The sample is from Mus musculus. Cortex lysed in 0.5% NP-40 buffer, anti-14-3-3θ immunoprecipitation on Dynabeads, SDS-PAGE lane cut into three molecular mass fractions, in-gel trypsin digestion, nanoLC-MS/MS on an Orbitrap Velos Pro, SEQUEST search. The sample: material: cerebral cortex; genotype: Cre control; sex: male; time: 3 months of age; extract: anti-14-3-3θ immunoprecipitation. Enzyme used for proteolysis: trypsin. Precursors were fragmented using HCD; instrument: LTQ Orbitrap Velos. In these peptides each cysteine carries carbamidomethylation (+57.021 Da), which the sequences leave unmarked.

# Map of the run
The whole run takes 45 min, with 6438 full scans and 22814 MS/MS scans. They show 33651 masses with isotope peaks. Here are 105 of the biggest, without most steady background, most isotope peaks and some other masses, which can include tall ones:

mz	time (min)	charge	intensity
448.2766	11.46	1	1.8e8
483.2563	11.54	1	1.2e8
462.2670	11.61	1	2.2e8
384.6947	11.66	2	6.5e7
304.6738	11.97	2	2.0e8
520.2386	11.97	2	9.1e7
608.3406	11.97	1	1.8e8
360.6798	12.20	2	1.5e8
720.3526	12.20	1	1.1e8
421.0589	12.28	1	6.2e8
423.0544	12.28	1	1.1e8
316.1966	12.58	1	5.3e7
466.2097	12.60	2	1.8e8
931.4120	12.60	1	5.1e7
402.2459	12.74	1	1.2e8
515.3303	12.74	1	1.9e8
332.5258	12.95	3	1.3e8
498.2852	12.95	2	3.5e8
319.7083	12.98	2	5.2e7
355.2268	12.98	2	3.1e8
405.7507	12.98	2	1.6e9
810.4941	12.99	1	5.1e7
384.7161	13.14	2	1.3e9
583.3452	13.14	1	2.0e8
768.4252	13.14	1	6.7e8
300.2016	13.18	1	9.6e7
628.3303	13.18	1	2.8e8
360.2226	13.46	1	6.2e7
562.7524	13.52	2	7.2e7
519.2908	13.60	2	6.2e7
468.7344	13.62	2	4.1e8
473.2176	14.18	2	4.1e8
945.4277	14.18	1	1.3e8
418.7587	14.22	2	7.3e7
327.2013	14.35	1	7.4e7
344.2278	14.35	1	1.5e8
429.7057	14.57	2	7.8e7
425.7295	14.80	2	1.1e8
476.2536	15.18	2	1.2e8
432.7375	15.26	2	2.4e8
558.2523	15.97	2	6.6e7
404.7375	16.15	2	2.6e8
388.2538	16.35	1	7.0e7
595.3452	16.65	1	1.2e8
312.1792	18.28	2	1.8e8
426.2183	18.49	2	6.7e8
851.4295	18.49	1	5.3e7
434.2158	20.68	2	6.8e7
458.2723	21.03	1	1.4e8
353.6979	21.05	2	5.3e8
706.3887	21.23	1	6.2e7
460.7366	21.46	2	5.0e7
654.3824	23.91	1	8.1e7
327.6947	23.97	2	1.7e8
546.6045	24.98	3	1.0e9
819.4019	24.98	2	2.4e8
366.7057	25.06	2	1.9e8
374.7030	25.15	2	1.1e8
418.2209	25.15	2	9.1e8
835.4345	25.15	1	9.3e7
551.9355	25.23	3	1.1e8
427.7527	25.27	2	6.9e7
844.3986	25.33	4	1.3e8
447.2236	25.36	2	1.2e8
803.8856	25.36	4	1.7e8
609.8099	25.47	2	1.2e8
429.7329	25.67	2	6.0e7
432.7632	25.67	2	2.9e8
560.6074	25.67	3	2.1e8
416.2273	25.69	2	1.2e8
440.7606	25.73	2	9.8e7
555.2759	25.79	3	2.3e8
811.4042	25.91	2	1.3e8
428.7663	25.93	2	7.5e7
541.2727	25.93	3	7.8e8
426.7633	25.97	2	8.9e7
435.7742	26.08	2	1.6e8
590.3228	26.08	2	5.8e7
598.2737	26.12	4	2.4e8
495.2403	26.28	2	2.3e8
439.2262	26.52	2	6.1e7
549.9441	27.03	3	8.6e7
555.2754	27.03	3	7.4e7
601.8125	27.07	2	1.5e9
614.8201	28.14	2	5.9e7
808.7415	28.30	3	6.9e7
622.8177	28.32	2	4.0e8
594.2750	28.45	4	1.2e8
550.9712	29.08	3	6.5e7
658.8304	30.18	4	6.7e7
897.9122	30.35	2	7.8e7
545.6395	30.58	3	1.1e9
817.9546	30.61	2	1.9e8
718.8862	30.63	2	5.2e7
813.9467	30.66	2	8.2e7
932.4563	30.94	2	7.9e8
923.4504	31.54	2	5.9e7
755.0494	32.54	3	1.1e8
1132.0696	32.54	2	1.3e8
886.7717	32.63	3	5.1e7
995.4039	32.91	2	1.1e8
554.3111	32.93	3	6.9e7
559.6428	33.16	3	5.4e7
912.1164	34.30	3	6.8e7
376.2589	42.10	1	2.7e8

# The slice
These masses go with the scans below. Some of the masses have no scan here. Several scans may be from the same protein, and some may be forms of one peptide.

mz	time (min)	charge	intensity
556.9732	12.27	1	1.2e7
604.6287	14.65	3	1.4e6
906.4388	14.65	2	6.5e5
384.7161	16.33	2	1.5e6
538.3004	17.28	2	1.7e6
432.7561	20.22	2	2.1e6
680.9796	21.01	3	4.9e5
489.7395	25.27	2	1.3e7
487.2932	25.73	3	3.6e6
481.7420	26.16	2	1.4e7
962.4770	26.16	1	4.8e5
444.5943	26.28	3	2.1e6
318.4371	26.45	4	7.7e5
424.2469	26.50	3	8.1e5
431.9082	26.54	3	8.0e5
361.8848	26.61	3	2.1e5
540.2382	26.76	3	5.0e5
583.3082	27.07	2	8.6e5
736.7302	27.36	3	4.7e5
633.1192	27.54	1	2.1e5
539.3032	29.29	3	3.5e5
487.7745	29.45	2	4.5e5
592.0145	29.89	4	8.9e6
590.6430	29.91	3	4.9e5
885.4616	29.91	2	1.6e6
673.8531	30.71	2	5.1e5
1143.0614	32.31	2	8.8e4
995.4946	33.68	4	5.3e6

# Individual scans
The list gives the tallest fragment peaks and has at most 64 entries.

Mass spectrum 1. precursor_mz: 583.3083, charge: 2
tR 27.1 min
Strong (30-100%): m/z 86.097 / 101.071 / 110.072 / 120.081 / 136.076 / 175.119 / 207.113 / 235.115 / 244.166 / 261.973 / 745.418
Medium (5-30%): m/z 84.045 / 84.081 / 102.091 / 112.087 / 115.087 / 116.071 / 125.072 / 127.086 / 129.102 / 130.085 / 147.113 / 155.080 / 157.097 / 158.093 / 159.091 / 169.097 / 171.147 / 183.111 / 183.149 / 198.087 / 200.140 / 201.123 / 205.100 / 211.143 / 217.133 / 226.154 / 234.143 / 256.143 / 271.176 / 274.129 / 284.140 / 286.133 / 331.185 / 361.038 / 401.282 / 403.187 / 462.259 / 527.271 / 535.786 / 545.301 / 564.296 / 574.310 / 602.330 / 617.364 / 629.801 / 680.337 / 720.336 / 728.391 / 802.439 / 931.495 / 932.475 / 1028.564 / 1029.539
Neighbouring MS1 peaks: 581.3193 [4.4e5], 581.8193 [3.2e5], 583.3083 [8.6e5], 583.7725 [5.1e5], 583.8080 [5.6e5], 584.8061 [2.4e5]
Identified fragments: y1 +R at 175.119; y3 +LL at 401.282; y5 +SE at 617.364; y6 +Q at 745.418; y7 +W at 931.495; y8 +P at 1028.564; b2 +HP at 235.115; y1-NH3 at 158.093; y2-NH3 at 271.176; y6-NH3 at 728.391; b3-H2O at 403.187; prec-H2O++ at 574.310; immonium E-H2O at 84.045; immonium L/I at 86.097; immonium Q at 101.071; immonium H at 110.072; immonium R-NH3 at 112.087; immonium W at 159.091
Peptide call: HPWQSELLR 99%

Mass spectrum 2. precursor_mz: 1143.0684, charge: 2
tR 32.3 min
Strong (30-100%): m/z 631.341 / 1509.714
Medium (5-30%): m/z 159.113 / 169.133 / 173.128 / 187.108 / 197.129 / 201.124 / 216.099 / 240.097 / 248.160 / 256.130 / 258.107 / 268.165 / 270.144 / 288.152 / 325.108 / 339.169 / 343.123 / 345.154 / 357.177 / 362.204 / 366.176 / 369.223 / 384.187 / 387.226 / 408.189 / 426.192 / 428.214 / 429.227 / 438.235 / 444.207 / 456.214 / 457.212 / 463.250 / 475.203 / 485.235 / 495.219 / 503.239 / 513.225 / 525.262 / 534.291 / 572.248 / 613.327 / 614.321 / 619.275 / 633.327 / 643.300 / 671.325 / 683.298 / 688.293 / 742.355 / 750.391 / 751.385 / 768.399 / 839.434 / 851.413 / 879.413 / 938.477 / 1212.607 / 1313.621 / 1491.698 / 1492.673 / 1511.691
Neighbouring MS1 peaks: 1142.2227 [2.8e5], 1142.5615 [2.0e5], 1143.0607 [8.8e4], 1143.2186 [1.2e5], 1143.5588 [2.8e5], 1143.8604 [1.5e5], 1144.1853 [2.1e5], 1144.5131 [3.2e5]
Identified fragments: y2 +TK at 248.160; y3 +N at 362.204; y4 +T at 463.250; y5 +A at 534.291; y6 +P at 631.341; y7 +H at 768.399; y8 +A at 839.434; y12 at 1313.621; b2 +VS at 187.108; b4 +VT at 387.226; y6-H2O at 613.327; y6-NH3 at 614.321; y7-H2O at 750.391; b3-H2O at 268.165; a2 at 159.113; PAT internal at 270.144; PATN internal at 384.187; PATNT internal at 485.235; PVTCN internal at 572.248
Peptide call: VSVTSSSQPVTCNVAHPATNTK 90%

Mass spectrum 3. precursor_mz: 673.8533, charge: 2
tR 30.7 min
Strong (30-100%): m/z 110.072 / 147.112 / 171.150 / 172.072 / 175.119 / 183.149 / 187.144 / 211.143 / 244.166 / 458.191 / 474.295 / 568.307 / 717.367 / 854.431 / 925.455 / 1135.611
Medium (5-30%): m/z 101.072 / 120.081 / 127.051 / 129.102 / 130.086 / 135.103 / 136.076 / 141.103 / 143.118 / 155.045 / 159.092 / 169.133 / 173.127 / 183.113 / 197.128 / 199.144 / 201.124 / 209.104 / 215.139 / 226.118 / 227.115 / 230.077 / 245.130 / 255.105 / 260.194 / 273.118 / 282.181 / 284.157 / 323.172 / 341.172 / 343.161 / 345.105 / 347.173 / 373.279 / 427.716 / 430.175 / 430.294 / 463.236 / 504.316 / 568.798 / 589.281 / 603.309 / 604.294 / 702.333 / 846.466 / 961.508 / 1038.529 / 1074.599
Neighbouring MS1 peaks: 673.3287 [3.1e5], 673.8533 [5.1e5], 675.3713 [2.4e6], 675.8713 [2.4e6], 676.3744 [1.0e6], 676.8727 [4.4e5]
Identified fragments: y1 +K at 147.112; y2 +I at 260.194; y3 +L at 373.279; y4 +M at 504.316; y7 +NDI at 846.466; y8 +D at 961.508; y9 +L at 1074.599; b2 +GN at 172.072; b3 +T at 273.118; y1-H2O at 129.102; y1-NH3 at 130.086; b2-NH3 at 155.045; b3-H2O at 255.105
Peptide call: GNTLDNDIMLIK 99%

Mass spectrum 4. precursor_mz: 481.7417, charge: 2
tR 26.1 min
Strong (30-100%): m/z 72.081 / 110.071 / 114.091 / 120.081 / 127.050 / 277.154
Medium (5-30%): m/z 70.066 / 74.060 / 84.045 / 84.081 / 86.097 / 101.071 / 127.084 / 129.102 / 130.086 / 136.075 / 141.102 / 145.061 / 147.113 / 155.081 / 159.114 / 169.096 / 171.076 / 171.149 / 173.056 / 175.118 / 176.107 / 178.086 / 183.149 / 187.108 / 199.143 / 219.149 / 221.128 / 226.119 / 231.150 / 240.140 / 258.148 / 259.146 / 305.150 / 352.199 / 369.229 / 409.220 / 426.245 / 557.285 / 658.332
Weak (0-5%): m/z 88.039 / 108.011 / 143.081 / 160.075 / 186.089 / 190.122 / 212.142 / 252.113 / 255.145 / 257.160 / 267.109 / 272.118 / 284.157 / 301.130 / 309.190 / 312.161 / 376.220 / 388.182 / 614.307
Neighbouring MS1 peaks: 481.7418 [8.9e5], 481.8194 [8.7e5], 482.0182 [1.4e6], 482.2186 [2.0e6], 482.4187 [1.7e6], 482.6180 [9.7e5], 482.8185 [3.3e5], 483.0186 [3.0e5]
Identified fragments: y1 +R at 175.118; y4 +GPP at 426.245; y5 +M at 557.285; y6 +T at 658.332; b2 +(+42.01)-VY at 305.150; y2-NH3 at 255.145; y3-NH3 at 352.199; y4-NH3 at 409.220; b3-H2O at 388.182; a1 at 114.091; a2 at 277.154; immonium P at 70.066; immonium V at 72.081; immonium T at 74.060; immonium Y at 136.075
Peptide call: (+42.01)-VYTMGPPR 85%

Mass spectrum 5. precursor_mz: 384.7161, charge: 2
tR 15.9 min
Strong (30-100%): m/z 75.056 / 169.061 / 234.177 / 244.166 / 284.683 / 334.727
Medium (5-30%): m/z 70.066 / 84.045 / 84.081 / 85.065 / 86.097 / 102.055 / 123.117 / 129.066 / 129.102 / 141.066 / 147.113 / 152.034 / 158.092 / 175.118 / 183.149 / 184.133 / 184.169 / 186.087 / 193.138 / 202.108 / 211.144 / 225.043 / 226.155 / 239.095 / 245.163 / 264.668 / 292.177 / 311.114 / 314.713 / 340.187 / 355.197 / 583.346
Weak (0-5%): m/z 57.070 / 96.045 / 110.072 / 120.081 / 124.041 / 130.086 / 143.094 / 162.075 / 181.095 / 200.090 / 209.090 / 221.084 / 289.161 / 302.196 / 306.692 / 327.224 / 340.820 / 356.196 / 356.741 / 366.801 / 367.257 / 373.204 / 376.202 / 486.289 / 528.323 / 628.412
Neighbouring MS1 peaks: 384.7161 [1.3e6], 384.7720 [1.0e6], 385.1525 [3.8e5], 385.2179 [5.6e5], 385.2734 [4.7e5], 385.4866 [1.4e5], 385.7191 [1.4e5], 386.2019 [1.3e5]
Identified fragments: y1 +K at 147.113; y2 +P at 244.166; y3 +E at 373.204; y4 +L at 486.289; y5 +P at 583.346; y5++ at 292.177; b2 +GQ at 186.087; y1-H2O at 129.102; y1-NH3 at 130.086; y2-H2O at 226.155; y3-H2O at 355.197; b2-NH3 at 169.061; a2 at 158.092; prec-NH3++ at 376.202; PLE internal at 340.187; immonium P at 70.066; immonium E-H2O at 84.045; immonium K-NH3 at 84.081; immonium L/I at 86.097; immonium E at 102.055
Peptide call: GQPLEPK 99%

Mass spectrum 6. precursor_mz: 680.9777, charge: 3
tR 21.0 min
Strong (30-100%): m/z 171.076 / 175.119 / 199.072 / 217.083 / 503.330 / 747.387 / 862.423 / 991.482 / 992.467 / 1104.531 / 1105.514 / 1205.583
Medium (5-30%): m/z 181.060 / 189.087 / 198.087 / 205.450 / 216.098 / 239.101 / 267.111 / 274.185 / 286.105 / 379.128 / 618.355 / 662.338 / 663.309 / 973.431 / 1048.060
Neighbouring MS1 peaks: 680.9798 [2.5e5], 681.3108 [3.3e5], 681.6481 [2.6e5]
Identified fragments: y1 +R at 175.119; y2 +V at 274.185; y4 +TK at 503.330; y5 +D at 618.355; y6 +E at 747.387; y7 +D at 862.423; y8 +E at 991.482; y10 +TI at 1205.583; b2 +ES at 217.083; b2-H2O at 199.072; b3-H2O at 286.105; a2 at 189.087; TN-H2O internal at 198.087; TN internal at 216.098
Peptide call: ESSESTNTTIEDEDTKVR 99%

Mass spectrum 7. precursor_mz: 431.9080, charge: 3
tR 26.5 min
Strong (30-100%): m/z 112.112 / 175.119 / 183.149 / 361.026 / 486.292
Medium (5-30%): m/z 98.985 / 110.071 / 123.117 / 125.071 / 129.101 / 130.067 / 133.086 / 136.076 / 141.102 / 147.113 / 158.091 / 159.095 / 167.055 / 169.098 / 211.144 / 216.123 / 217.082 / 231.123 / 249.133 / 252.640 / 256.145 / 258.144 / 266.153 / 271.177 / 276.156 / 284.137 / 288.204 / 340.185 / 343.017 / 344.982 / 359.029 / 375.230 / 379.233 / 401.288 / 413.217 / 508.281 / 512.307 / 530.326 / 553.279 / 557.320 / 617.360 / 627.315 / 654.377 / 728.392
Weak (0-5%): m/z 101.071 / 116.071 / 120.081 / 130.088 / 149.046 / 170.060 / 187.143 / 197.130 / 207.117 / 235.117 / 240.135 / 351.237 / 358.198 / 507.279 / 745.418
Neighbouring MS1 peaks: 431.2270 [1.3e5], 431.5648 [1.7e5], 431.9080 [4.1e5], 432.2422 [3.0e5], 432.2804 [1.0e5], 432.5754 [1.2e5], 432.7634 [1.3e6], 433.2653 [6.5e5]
Relative to scan 1, this peptide measures about 128.10 Da heavier. Shared peaks include that scan's y1, y3, y5 and y6.
Identified fragments: y1 +R at 175.119; y2 +L at 288.204; y3 +L at 401.288; y4 +E at 530.326; y5 +S at 617.360; y6 +Q at 745.418; y1-NH3 at 158.091; y2-NH3 at 271.177; y6-NH3 at 728.392; b2-NH3 at 249.133; b2-NH3++ at 125.071; immonium Q at 101.071; immonium H at 110.071
Peptide call: KHPWQSELLR 99%

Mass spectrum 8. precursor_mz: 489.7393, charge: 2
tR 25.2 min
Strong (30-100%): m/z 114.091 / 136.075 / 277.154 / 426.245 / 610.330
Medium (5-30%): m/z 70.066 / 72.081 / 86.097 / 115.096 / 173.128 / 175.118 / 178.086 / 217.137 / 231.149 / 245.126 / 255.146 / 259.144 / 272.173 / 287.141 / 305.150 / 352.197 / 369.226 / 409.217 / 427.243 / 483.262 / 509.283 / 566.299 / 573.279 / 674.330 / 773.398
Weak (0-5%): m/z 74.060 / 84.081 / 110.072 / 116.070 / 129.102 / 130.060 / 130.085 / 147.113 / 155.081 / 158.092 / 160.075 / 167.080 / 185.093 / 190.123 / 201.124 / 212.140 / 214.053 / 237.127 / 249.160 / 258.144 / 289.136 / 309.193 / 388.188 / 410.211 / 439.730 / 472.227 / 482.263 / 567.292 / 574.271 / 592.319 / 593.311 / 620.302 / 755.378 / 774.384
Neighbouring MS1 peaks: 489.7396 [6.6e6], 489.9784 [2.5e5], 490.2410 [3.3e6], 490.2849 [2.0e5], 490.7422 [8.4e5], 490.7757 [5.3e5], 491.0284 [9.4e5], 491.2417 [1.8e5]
Identified fragments: none made
Peptide call: none found

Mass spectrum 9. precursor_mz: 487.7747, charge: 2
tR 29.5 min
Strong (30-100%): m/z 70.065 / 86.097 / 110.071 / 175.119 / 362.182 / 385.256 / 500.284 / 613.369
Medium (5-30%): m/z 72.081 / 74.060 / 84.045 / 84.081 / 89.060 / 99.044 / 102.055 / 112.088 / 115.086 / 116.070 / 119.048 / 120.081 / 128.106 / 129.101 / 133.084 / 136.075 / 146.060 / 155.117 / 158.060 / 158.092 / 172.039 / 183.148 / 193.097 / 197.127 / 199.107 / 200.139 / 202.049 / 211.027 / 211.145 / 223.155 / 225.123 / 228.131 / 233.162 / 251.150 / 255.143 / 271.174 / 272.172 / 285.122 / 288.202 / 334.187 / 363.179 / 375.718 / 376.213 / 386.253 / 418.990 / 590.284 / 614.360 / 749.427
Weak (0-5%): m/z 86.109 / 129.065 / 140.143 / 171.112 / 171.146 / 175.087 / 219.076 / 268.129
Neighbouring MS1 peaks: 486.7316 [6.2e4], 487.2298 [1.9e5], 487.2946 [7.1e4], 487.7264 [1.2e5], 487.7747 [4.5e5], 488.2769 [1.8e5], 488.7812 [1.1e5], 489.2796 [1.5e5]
Identified fragments: y1 +R at 175.119; y2 +P at 272.172; y3 +I at 385.256; y4 +D at 500.284; y5 +I at 613.369; y6++ +H at 375.718; b2 +(-17.03)-QI at 225.123; b3 +H at 362.182; b5 +ID at 590.284; y1-NH3 at 158.092; y2-NH3 at 255.143; a1 at 84.045; a2 at 197.127; a3 at 334.187; IP-CO internal at 183.148; IP internal at 211.145; IH-CO internal at 223.155; IH internal at 251.150; immonium P at 70.065; immonium L/I at 86.097; immonium H at 110.071; immonium R-NH3 at 112.088
Peptide call: (-17.03)-QIHIDIPR 99%

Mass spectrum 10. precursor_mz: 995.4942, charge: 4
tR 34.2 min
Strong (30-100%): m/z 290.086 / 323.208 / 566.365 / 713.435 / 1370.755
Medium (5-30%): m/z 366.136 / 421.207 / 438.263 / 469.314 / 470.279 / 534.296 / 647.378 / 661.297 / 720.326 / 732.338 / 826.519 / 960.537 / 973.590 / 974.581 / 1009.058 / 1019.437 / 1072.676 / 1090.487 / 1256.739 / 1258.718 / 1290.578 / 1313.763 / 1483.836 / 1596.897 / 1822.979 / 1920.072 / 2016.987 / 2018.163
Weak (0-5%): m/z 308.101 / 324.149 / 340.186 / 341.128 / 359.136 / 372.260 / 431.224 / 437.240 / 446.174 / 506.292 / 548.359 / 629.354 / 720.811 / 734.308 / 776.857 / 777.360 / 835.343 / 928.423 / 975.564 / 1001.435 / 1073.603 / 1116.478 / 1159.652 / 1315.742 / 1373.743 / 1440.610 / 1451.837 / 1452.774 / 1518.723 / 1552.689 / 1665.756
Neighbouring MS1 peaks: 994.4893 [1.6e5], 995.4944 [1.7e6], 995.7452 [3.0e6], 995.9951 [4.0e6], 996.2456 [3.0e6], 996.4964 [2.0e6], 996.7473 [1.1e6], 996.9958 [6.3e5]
Identified fragments: none made
Peptide call: unknown

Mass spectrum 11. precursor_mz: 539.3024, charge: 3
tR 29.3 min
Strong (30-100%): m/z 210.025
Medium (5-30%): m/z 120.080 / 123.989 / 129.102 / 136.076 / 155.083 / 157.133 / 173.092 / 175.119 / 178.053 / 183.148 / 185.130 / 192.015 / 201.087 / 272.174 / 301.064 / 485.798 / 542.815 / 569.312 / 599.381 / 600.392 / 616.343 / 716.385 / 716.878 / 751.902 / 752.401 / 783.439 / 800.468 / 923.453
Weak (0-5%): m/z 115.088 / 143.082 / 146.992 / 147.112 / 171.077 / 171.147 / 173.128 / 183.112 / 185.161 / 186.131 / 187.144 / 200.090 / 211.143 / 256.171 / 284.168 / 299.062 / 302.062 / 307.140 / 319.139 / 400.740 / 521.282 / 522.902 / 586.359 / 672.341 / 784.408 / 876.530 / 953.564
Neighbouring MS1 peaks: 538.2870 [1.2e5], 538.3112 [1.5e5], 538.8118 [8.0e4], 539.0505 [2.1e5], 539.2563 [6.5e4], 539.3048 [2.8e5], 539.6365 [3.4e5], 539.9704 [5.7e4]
Identified fragments: y1 +R at 175.119; y2 +P at 272.174; y7 at 800.468; y7++ at 400.740; y9++ +GL at 485.798; y10++ +N at 542.815; y11++ +F at 616.343; y13++ +AE at 716.385; y14++ +A at 751.902; b2 +LA at 185.130; b3 +A at 256.171; y5-NH3 at 569.312; y7-NH3 at 783.439; y9-NH3 at 953.564; a2 at 157.133; FNG internal at 319.139; immonium F at 120.080; b2 M+1 at 186.131; y14++ M+1 at 752.401
Peptide call: LAAEFNGLTLTGRPR 99%

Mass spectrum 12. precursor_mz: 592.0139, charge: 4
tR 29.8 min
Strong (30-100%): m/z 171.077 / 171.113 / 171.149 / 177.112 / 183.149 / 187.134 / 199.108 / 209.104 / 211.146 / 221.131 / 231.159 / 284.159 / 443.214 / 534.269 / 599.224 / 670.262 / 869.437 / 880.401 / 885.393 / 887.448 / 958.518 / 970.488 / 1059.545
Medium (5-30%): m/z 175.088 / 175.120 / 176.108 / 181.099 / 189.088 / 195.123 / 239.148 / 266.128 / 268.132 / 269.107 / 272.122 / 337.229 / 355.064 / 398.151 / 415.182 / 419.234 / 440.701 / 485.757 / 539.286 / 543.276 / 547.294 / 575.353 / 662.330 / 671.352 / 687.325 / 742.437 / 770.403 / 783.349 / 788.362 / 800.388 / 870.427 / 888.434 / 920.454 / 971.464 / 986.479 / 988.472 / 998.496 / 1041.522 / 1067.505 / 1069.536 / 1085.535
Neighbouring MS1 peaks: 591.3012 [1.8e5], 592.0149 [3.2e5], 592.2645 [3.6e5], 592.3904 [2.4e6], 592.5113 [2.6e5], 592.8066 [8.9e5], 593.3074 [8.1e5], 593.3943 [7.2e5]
Identified fragments: none made
Peptide call: none found

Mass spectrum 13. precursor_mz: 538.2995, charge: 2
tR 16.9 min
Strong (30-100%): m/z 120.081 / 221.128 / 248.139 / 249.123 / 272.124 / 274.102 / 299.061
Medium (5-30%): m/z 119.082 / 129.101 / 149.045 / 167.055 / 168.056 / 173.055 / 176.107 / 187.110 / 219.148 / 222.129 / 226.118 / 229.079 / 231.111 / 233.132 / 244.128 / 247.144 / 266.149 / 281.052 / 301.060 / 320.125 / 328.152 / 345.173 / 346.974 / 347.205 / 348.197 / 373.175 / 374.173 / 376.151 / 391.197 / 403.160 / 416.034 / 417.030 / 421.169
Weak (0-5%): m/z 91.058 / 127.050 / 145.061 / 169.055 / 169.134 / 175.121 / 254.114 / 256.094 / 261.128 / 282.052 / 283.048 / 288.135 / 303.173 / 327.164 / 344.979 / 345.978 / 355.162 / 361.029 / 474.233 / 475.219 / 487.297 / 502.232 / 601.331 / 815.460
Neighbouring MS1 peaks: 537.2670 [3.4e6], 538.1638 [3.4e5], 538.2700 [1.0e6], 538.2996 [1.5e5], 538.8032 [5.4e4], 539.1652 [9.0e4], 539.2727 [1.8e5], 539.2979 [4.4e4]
Identified fragments: none made
Peptide call: no reliable match

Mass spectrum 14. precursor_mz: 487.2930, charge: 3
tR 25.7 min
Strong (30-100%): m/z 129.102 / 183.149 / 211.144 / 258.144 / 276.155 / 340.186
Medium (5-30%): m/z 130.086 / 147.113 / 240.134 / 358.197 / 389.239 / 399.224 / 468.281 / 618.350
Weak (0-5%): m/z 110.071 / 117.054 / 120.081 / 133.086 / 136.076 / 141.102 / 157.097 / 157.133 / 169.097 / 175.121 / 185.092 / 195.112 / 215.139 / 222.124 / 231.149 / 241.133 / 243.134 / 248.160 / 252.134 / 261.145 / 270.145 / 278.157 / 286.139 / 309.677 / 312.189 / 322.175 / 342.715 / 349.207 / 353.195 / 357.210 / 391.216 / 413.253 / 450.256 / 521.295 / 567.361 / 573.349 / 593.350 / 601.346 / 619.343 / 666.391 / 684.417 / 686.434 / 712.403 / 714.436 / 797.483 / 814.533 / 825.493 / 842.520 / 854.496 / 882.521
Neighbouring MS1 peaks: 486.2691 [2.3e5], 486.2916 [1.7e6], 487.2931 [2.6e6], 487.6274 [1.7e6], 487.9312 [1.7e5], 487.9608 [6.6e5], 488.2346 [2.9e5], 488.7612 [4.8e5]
Identified fragments: y1 +K at 147.113; y2 +T at 248.160; y3 +T at 349.207; y4 +T at 450.256; y5 +A at 521.295; y5++ at 261.145; y6 +P at 618.350; y6++ at 309.677; y12++ at 666.391; b7 at 842.520; y1-H2O at 129.102; y1-NH3 at 130.086; y7-H2O++ at 357.210; b6-NH3 at 712.403; b7-NH3 at 825.493; b7-NH3++ at 413.253; a7 at 814.533; immonium F at 120.081
Peptide call: KFSRPLLPATTTK 90%

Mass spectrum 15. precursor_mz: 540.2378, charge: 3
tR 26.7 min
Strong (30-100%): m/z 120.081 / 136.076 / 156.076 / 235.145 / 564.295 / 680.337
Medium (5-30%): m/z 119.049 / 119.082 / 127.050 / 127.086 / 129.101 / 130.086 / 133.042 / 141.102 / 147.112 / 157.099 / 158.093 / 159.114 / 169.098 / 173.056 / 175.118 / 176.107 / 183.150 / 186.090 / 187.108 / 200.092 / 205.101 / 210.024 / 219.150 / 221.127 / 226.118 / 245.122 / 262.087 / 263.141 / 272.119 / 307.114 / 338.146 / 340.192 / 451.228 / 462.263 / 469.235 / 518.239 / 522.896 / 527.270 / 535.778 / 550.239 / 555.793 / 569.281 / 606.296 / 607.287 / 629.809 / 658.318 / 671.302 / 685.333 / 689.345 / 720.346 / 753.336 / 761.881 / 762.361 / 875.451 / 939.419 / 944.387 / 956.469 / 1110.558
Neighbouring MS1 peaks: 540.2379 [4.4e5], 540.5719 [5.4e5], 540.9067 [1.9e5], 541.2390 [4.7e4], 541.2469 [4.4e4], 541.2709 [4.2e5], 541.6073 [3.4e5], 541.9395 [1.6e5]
Identified fragments: y1 +H at 156.076; y3 +AL at 340.192; y4 +E at 469.235; y5 +H at 606.296; y6 +M(+15.99) at 753.336; y8 +SV at 939.419; y9++ +C at 550.239; b2 +GD at 173.056; b3 +V at 272.119; y4-H2O at 451.228; y4-H2O++ at 226.118; HEA internal at 338.146; immonium F at 120.081; immonium C(cam) at 133.042
Peptide call: GDVFTCSVM(+15.99)HEALH 99%

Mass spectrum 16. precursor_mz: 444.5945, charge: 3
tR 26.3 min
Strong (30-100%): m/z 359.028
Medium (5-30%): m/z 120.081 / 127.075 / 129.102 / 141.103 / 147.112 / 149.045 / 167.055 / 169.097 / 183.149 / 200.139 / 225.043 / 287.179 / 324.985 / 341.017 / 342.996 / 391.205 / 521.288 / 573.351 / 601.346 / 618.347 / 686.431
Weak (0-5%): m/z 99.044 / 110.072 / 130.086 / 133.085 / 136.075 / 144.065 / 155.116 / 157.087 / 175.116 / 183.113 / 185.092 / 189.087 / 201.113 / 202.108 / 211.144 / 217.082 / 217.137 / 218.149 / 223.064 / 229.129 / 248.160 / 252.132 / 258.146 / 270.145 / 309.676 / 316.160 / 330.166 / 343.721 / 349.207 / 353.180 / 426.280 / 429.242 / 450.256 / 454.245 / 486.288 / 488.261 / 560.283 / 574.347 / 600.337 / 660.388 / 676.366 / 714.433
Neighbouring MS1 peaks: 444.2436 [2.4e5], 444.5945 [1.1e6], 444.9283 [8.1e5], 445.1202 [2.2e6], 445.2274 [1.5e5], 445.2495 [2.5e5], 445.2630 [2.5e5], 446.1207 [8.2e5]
Compared with scan 14, this peptide measures about 128.10 Da lighter. Recurring here: that scan's y1, y2, y3, y4, y5, y6 and y6++. Moved by the same mass: that scan's b7 to 714.433 (b6 here).
Identified fragments: y1 +K at 147.112; y2 +T at 248.160; y3 +T at 349.207; y4 +T at 450.256; y5 +A at 521.288; y6 +P at 618.347; y6++ at 309.676; b3 +FSR at 391.205; b4 +P at 488.261; b5 +L at 601.346; b6 +L at 714.433; y1-H2O at 129.102; y1-NH3 at 130.086; y6-H2O at 600.337; a5 at 573.351; a6 at 686.431; PAT-H2O internal at 252.132; PAT internal at 270.145; immonium F at 120.081
Peptide call: FSRPLLPATTTK 99%

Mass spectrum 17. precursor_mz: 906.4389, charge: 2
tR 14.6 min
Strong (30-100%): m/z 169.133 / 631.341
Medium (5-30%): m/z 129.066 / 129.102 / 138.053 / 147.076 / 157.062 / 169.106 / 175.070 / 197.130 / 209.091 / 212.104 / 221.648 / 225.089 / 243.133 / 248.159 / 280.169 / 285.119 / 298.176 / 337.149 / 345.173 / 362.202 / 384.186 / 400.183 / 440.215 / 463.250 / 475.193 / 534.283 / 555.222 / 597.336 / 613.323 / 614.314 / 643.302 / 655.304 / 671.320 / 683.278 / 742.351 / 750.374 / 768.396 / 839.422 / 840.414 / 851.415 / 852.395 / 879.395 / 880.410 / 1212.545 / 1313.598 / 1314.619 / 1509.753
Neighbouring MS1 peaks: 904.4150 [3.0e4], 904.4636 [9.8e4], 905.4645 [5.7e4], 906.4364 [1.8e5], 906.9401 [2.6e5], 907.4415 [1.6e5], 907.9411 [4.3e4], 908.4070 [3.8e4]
Against scan 2, this peptide measures about 473.26 Da lighter. The peaks in common include scan 2's y2, y3, y4, y5, y6, y7 and y8.
Identified fragments: y2 +TK at 248.159; y3 +N at 362.202; y4 +T at 463.250; y5 +A at 534.283; y6 +P at 631.341; y7 +H at 768.396; y8 +A at 839.422; y14 at 1509.753; b2 +SS at 175.070; b4 +QP at 400.183; y1-H2O at 129.102; y3-NH3 at 345.173; y6-H2O at 613.323; y6-NH3 at 614.314; b2-H2O at 157.062; b3-H2O at 285.119; a2 at 147.076; PVT internal at 298.176; PATN internal at 384.186; VTCN internal at 475.193; PVTCNV internal at 671.320
Peptide call: SSQPVTCNVAHPATNTK 99%

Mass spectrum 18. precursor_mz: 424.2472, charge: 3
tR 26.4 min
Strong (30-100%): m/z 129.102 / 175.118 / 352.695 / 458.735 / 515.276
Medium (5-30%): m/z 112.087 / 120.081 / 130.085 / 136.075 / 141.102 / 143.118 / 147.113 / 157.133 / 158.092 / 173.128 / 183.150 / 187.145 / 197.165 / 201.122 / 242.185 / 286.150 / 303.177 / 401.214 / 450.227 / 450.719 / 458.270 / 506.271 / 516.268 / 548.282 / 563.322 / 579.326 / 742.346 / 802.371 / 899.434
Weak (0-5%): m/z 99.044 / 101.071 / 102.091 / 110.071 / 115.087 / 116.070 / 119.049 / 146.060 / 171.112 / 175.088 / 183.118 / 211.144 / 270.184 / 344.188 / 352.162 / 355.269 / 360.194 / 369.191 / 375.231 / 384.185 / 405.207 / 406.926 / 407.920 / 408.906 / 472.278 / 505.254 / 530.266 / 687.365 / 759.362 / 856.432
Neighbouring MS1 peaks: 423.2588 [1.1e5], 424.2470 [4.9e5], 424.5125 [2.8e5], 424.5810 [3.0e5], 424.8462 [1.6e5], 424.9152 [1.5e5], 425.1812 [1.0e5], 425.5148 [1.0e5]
Identified fragments: y1 +R at 175.118; y3 +PE at 401.214; y4 +F at 548.282; y5++ +R at 352.695; y7++ +PD at 458.735; y8++ +I at 515.276; y9++ +K at 579.326; b2 +IK at 242.185; b3 +I at 355.269; y1-NH3 at 158.092; y2-H2O at 286.150; y3-NH3 at 384.185; y4-H2O at 530.266; y7-NH3 at 899.434; y8-H2O++ at 506.271; IP-CO internal at 183.150; IP internal at 211.144; PDRFPE internal at 742.346; immonium R-NH3 at 112.087; immonium F at 120.081
Peptide call: IKIPDRFPER 99%

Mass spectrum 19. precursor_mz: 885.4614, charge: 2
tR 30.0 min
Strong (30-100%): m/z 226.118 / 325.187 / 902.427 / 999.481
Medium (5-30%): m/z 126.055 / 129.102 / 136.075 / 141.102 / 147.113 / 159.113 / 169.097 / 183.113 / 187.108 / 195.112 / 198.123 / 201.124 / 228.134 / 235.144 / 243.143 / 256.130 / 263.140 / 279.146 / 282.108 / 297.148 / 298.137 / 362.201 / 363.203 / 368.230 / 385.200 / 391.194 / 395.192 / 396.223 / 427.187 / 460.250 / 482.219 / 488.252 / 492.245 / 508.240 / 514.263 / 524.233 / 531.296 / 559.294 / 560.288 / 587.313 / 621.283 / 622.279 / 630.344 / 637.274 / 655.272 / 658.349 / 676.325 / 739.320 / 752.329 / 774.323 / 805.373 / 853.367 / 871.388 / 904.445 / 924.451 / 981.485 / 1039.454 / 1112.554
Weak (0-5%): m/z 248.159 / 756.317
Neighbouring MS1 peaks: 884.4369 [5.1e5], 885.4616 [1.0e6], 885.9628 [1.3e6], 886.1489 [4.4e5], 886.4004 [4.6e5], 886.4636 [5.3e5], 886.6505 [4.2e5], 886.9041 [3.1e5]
Identified fragments: y1 +K at 147.113; y2 +T at 248.159; y4 +EM at 508.240; y5 +E at 637.274; y7 +PA at 805.373; y8 +P at 902.427; y9 +P at 999.481; y10 +L at 1112.554; b2 +AP at 169.097; b4 +QV at 396.223; b5 +Y at 559.294; b6 +V at 658.349; y1-H2O at 129.102; y9-H2O at 981.485; b3-H2O at 279.146; a2 at 141.102; a4 at 368.230; PAE internal at 298.137; PQV internal at 325.187; PPPA internal at 363.203; QVY internal at 391.194; PPAE internal at 395.192; PQVY internal at 488.252; PPPAE internal at 492.245; PPAEE internal at 524.233; PQVYV internal at 587.313; PPPAEE internal at 621.283; PPAEEM internal at 655.272; immonium Y at 136.075
Peptide call: APQVYVLPPPAEEMTK 99%

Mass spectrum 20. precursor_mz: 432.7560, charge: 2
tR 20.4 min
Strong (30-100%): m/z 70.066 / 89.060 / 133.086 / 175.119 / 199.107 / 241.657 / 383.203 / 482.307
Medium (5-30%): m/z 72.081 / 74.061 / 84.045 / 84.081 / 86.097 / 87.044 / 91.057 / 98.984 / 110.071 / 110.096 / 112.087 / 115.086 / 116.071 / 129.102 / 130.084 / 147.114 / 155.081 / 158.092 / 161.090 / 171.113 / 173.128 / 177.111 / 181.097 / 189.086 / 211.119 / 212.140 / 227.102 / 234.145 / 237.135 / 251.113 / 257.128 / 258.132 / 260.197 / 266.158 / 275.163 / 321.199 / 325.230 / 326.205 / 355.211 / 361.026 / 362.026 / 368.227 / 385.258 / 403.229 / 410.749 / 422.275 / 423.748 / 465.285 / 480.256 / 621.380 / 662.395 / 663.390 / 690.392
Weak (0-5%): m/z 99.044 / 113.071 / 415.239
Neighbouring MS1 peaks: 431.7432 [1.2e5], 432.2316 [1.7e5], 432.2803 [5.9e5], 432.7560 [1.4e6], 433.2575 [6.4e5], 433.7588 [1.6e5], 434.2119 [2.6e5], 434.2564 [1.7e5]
Identified fragments: y1 +R at 175.119; y3 +PI at 385.258; y4 +P at 482.307; y4++ at 241.657; b2 +PE at 227.102; b3 +R at 383.203; b4 +P at 480.256; b6 +PI at 690.392; y1-NH3 at 158.092; y3-NH3 at 368.227; y4-NH3 at 465.285; y5-NH3 at 621.380; a2 at 199.107; a3 at 355.211; a6 at 662.395; prec-H2O++ at 423.748; immonium P at 70.066; immonium E-H2O at 84.045; immonium L/I at 86.097; immonium R-NH3 at 112.087
Peptide call: PERPPIR 75%

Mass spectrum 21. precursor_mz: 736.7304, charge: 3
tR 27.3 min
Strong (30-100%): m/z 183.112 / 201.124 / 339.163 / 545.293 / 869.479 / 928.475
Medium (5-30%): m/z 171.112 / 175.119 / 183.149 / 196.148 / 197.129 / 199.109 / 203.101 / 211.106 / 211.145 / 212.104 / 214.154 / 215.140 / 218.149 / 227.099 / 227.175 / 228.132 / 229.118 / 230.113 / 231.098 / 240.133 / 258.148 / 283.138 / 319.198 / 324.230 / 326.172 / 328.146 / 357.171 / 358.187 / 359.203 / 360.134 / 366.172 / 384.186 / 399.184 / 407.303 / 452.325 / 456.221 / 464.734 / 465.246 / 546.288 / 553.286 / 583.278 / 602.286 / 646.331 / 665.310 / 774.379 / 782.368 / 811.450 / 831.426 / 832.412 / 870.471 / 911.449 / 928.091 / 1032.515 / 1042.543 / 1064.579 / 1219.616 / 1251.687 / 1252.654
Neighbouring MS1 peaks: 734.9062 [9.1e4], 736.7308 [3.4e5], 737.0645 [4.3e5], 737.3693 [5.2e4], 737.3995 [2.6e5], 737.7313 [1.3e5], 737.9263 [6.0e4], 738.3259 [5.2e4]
Identified fragments: y2 +AK at 218.149; y3 +T at 319.198; y5 +PE at 545.293; y6 +T at 646.331; y8 +GQ at 831.426; y9 +P at 928.475; y9++ at 464.734; y12 +PLL at 1251.687; b2 +EV at 229.118; b3 +Q at 357.171; y9-NH3 at 911.449; y9-NH3++ at 456.221; b2-H2O at 211.106; b3-H2O at 339.163; a2 at 201.124; PL-CO internal at 183.149; TE-CO internal at 203.101; PL internal at 211.145; QT-H2O internal at 212.104; PE internal at 227.099; LL internal at 227.175; VQ internal at 228.132; QT internal at 230.113; TE internal at 231.098; PGQ internal at 283.138; TPE internal at 328.146; PGQT internal at 384.186; PETA internal at 399.184
Peptide call: EVQITEEKPLLPGQTPETAK 90%

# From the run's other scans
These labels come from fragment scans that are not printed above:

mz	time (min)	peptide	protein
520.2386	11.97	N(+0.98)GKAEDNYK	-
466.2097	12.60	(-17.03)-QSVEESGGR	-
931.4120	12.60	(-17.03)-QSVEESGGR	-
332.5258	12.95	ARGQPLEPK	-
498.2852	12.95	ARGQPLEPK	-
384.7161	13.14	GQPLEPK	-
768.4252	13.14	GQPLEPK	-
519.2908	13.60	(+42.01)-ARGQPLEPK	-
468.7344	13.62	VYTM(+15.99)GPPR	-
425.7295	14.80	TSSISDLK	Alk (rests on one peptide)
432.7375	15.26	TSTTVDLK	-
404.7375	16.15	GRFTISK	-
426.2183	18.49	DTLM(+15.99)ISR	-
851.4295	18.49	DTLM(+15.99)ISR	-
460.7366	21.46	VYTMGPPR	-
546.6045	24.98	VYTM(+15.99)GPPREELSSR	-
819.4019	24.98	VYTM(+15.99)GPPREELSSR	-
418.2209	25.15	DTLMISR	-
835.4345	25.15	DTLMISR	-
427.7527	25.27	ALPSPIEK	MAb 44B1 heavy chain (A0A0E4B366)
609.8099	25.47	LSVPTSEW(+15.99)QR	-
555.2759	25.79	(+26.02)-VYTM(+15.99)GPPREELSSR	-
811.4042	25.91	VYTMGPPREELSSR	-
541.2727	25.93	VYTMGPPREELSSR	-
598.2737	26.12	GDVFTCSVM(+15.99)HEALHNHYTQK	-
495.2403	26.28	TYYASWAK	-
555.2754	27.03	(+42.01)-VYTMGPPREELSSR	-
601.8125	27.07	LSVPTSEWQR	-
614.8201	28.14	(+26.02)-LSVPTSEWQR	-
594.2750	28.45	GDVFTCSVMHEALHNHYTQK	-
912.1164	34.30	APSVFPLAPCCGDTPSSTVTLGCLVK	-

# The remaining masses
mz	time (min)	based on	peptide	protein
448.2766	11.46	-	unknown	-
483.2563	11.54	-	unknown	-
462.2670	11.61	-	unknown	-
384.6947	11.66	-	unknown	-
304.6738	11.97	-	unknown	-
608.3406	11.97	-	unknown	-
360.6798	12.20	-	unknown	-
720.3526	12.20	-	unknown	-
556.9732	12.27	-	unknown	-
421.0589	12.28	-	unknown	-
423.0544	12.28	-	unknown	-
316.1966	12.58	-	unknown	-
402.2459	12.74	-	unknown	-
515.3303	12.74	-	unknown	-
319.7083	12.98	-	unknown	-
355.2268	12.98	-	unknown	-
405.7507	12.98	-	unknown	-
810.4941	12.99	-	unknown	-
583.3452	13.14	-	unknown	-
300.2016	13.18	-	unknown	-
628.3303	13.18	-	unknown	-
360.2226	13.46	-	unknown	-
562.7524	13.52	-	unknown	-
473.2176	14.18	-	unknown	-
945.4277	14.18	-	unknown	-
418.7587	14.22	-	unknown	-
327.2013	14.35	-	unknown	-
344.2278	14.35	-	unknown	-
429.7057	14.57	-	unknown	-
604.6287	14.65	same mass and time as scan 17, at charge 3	SSQPVTCNVAHPATNTK	-
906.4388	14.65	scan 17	SSQPVTCNVAHPATNTK	-
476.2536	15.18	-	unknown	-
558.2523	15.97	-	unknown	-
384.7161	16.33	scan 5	GQPLEPK	-
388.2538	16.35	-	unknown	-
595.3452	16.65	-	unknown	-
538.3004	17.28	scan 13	unknown	-
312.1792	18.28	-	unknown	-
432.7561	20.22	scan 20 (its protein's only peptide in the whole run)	PERPPIR (uncertain)	Ppp2r3d, if the peptide is right (rests on one peptide)
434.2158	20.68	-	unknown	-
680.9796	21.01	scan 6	ESSESTNTTIEDEDTKVR	Camk2a
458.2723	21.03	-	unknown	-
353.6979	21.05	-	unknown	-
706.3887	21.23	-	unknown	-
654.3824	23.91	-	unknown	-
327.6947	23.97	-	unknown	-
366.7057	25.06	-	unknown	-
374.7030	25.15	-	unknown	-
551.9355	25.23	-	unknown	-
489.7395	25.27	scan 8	unknown	-
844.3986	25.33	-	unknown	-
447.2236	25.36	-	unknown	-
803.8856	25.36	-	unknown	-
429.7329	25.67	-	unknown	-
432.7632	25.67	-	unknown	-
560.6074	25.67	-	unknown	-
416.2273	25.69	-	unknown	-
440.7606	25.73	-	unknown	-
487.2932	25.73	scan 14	KFSRPLLPATTTK	Psd3
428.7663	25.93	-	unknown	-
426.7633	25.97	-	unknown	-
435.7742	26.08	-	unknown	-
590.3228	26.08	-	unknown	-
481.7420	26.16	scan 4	(+42.01)-VYTMGPPR	-
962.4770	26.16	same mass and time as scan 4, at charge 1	(+42.01)-VYTMGPPR	-
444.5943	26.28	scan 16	FSRPLLPATTTK	Psd3
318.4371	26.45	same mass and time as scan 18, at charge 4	IKIPDRFPER	Kctd16
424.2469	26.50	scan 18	IKIPDRFPER	Kctd16
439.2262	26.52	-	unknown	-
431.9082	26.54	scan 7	KHPWQSELLR	Kctd16
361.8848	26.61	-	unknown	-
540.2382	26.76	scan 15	GDVFTCSVM(+15.99)HEALH	-
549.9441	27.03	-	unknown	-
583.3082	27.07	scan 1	HPWQSELLR	Kctd16
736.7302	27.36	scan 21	EVQITEEKPLLPGQTPETAK	Ndrg2
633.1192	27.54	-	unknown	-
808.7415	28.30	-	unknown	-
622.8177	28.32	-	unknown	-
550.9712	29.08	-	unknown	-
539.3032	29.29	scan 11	LAAEFNGLTLTGRPR	Ankrd34a
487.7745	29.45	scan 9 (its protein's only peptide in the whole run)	(-17.03)-QIHIDIPR	Tbc1d22b (rests on one peptide)
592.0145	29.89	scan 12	unknown	-
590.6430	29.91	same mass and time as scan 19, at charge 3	APQVYVLPPPAEEMTK	MAb 44B1 heavy chain (A0A0E4B366)
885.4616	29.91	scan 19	APQVYVLPPPAEEMTK	MAb 44B1 heavy chain (A0A0E4B366)
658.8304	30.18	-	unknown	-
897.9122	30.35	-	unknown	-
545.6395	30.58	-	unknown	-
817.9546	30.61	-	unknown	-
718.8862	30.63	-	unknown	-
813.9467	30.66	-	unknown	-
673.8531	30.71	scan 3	GNTLDNDIMLIK	Trypsin (P00761) of Sus scrofa, a contaminant
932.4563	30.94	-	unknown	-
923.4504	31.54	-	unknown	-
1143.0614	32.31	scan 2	VSVTSSSQPVTCNVAHPATNTK	-
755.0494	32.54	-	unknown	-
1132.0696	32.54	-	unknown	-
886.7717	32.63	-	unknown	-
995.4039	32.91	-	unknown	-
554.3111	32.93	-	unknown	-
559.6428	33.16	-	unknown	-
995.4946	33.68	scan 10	unknown	-
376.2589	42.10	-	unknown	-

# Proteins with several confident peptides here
- Scans 1, 7 and 18: 3 peptides of BTB/POZ domain-containing protein KCTD16 (Kctd16, Q5DTY9). These scans cover residues 404-423 of its 427 residues.
- Scans 14 and 16: 2 peptides of PH and SEC7 domain-containing protein 3 (Psd3, Q2PFD7). These scans cover residues 903-915 of its 1037 residues.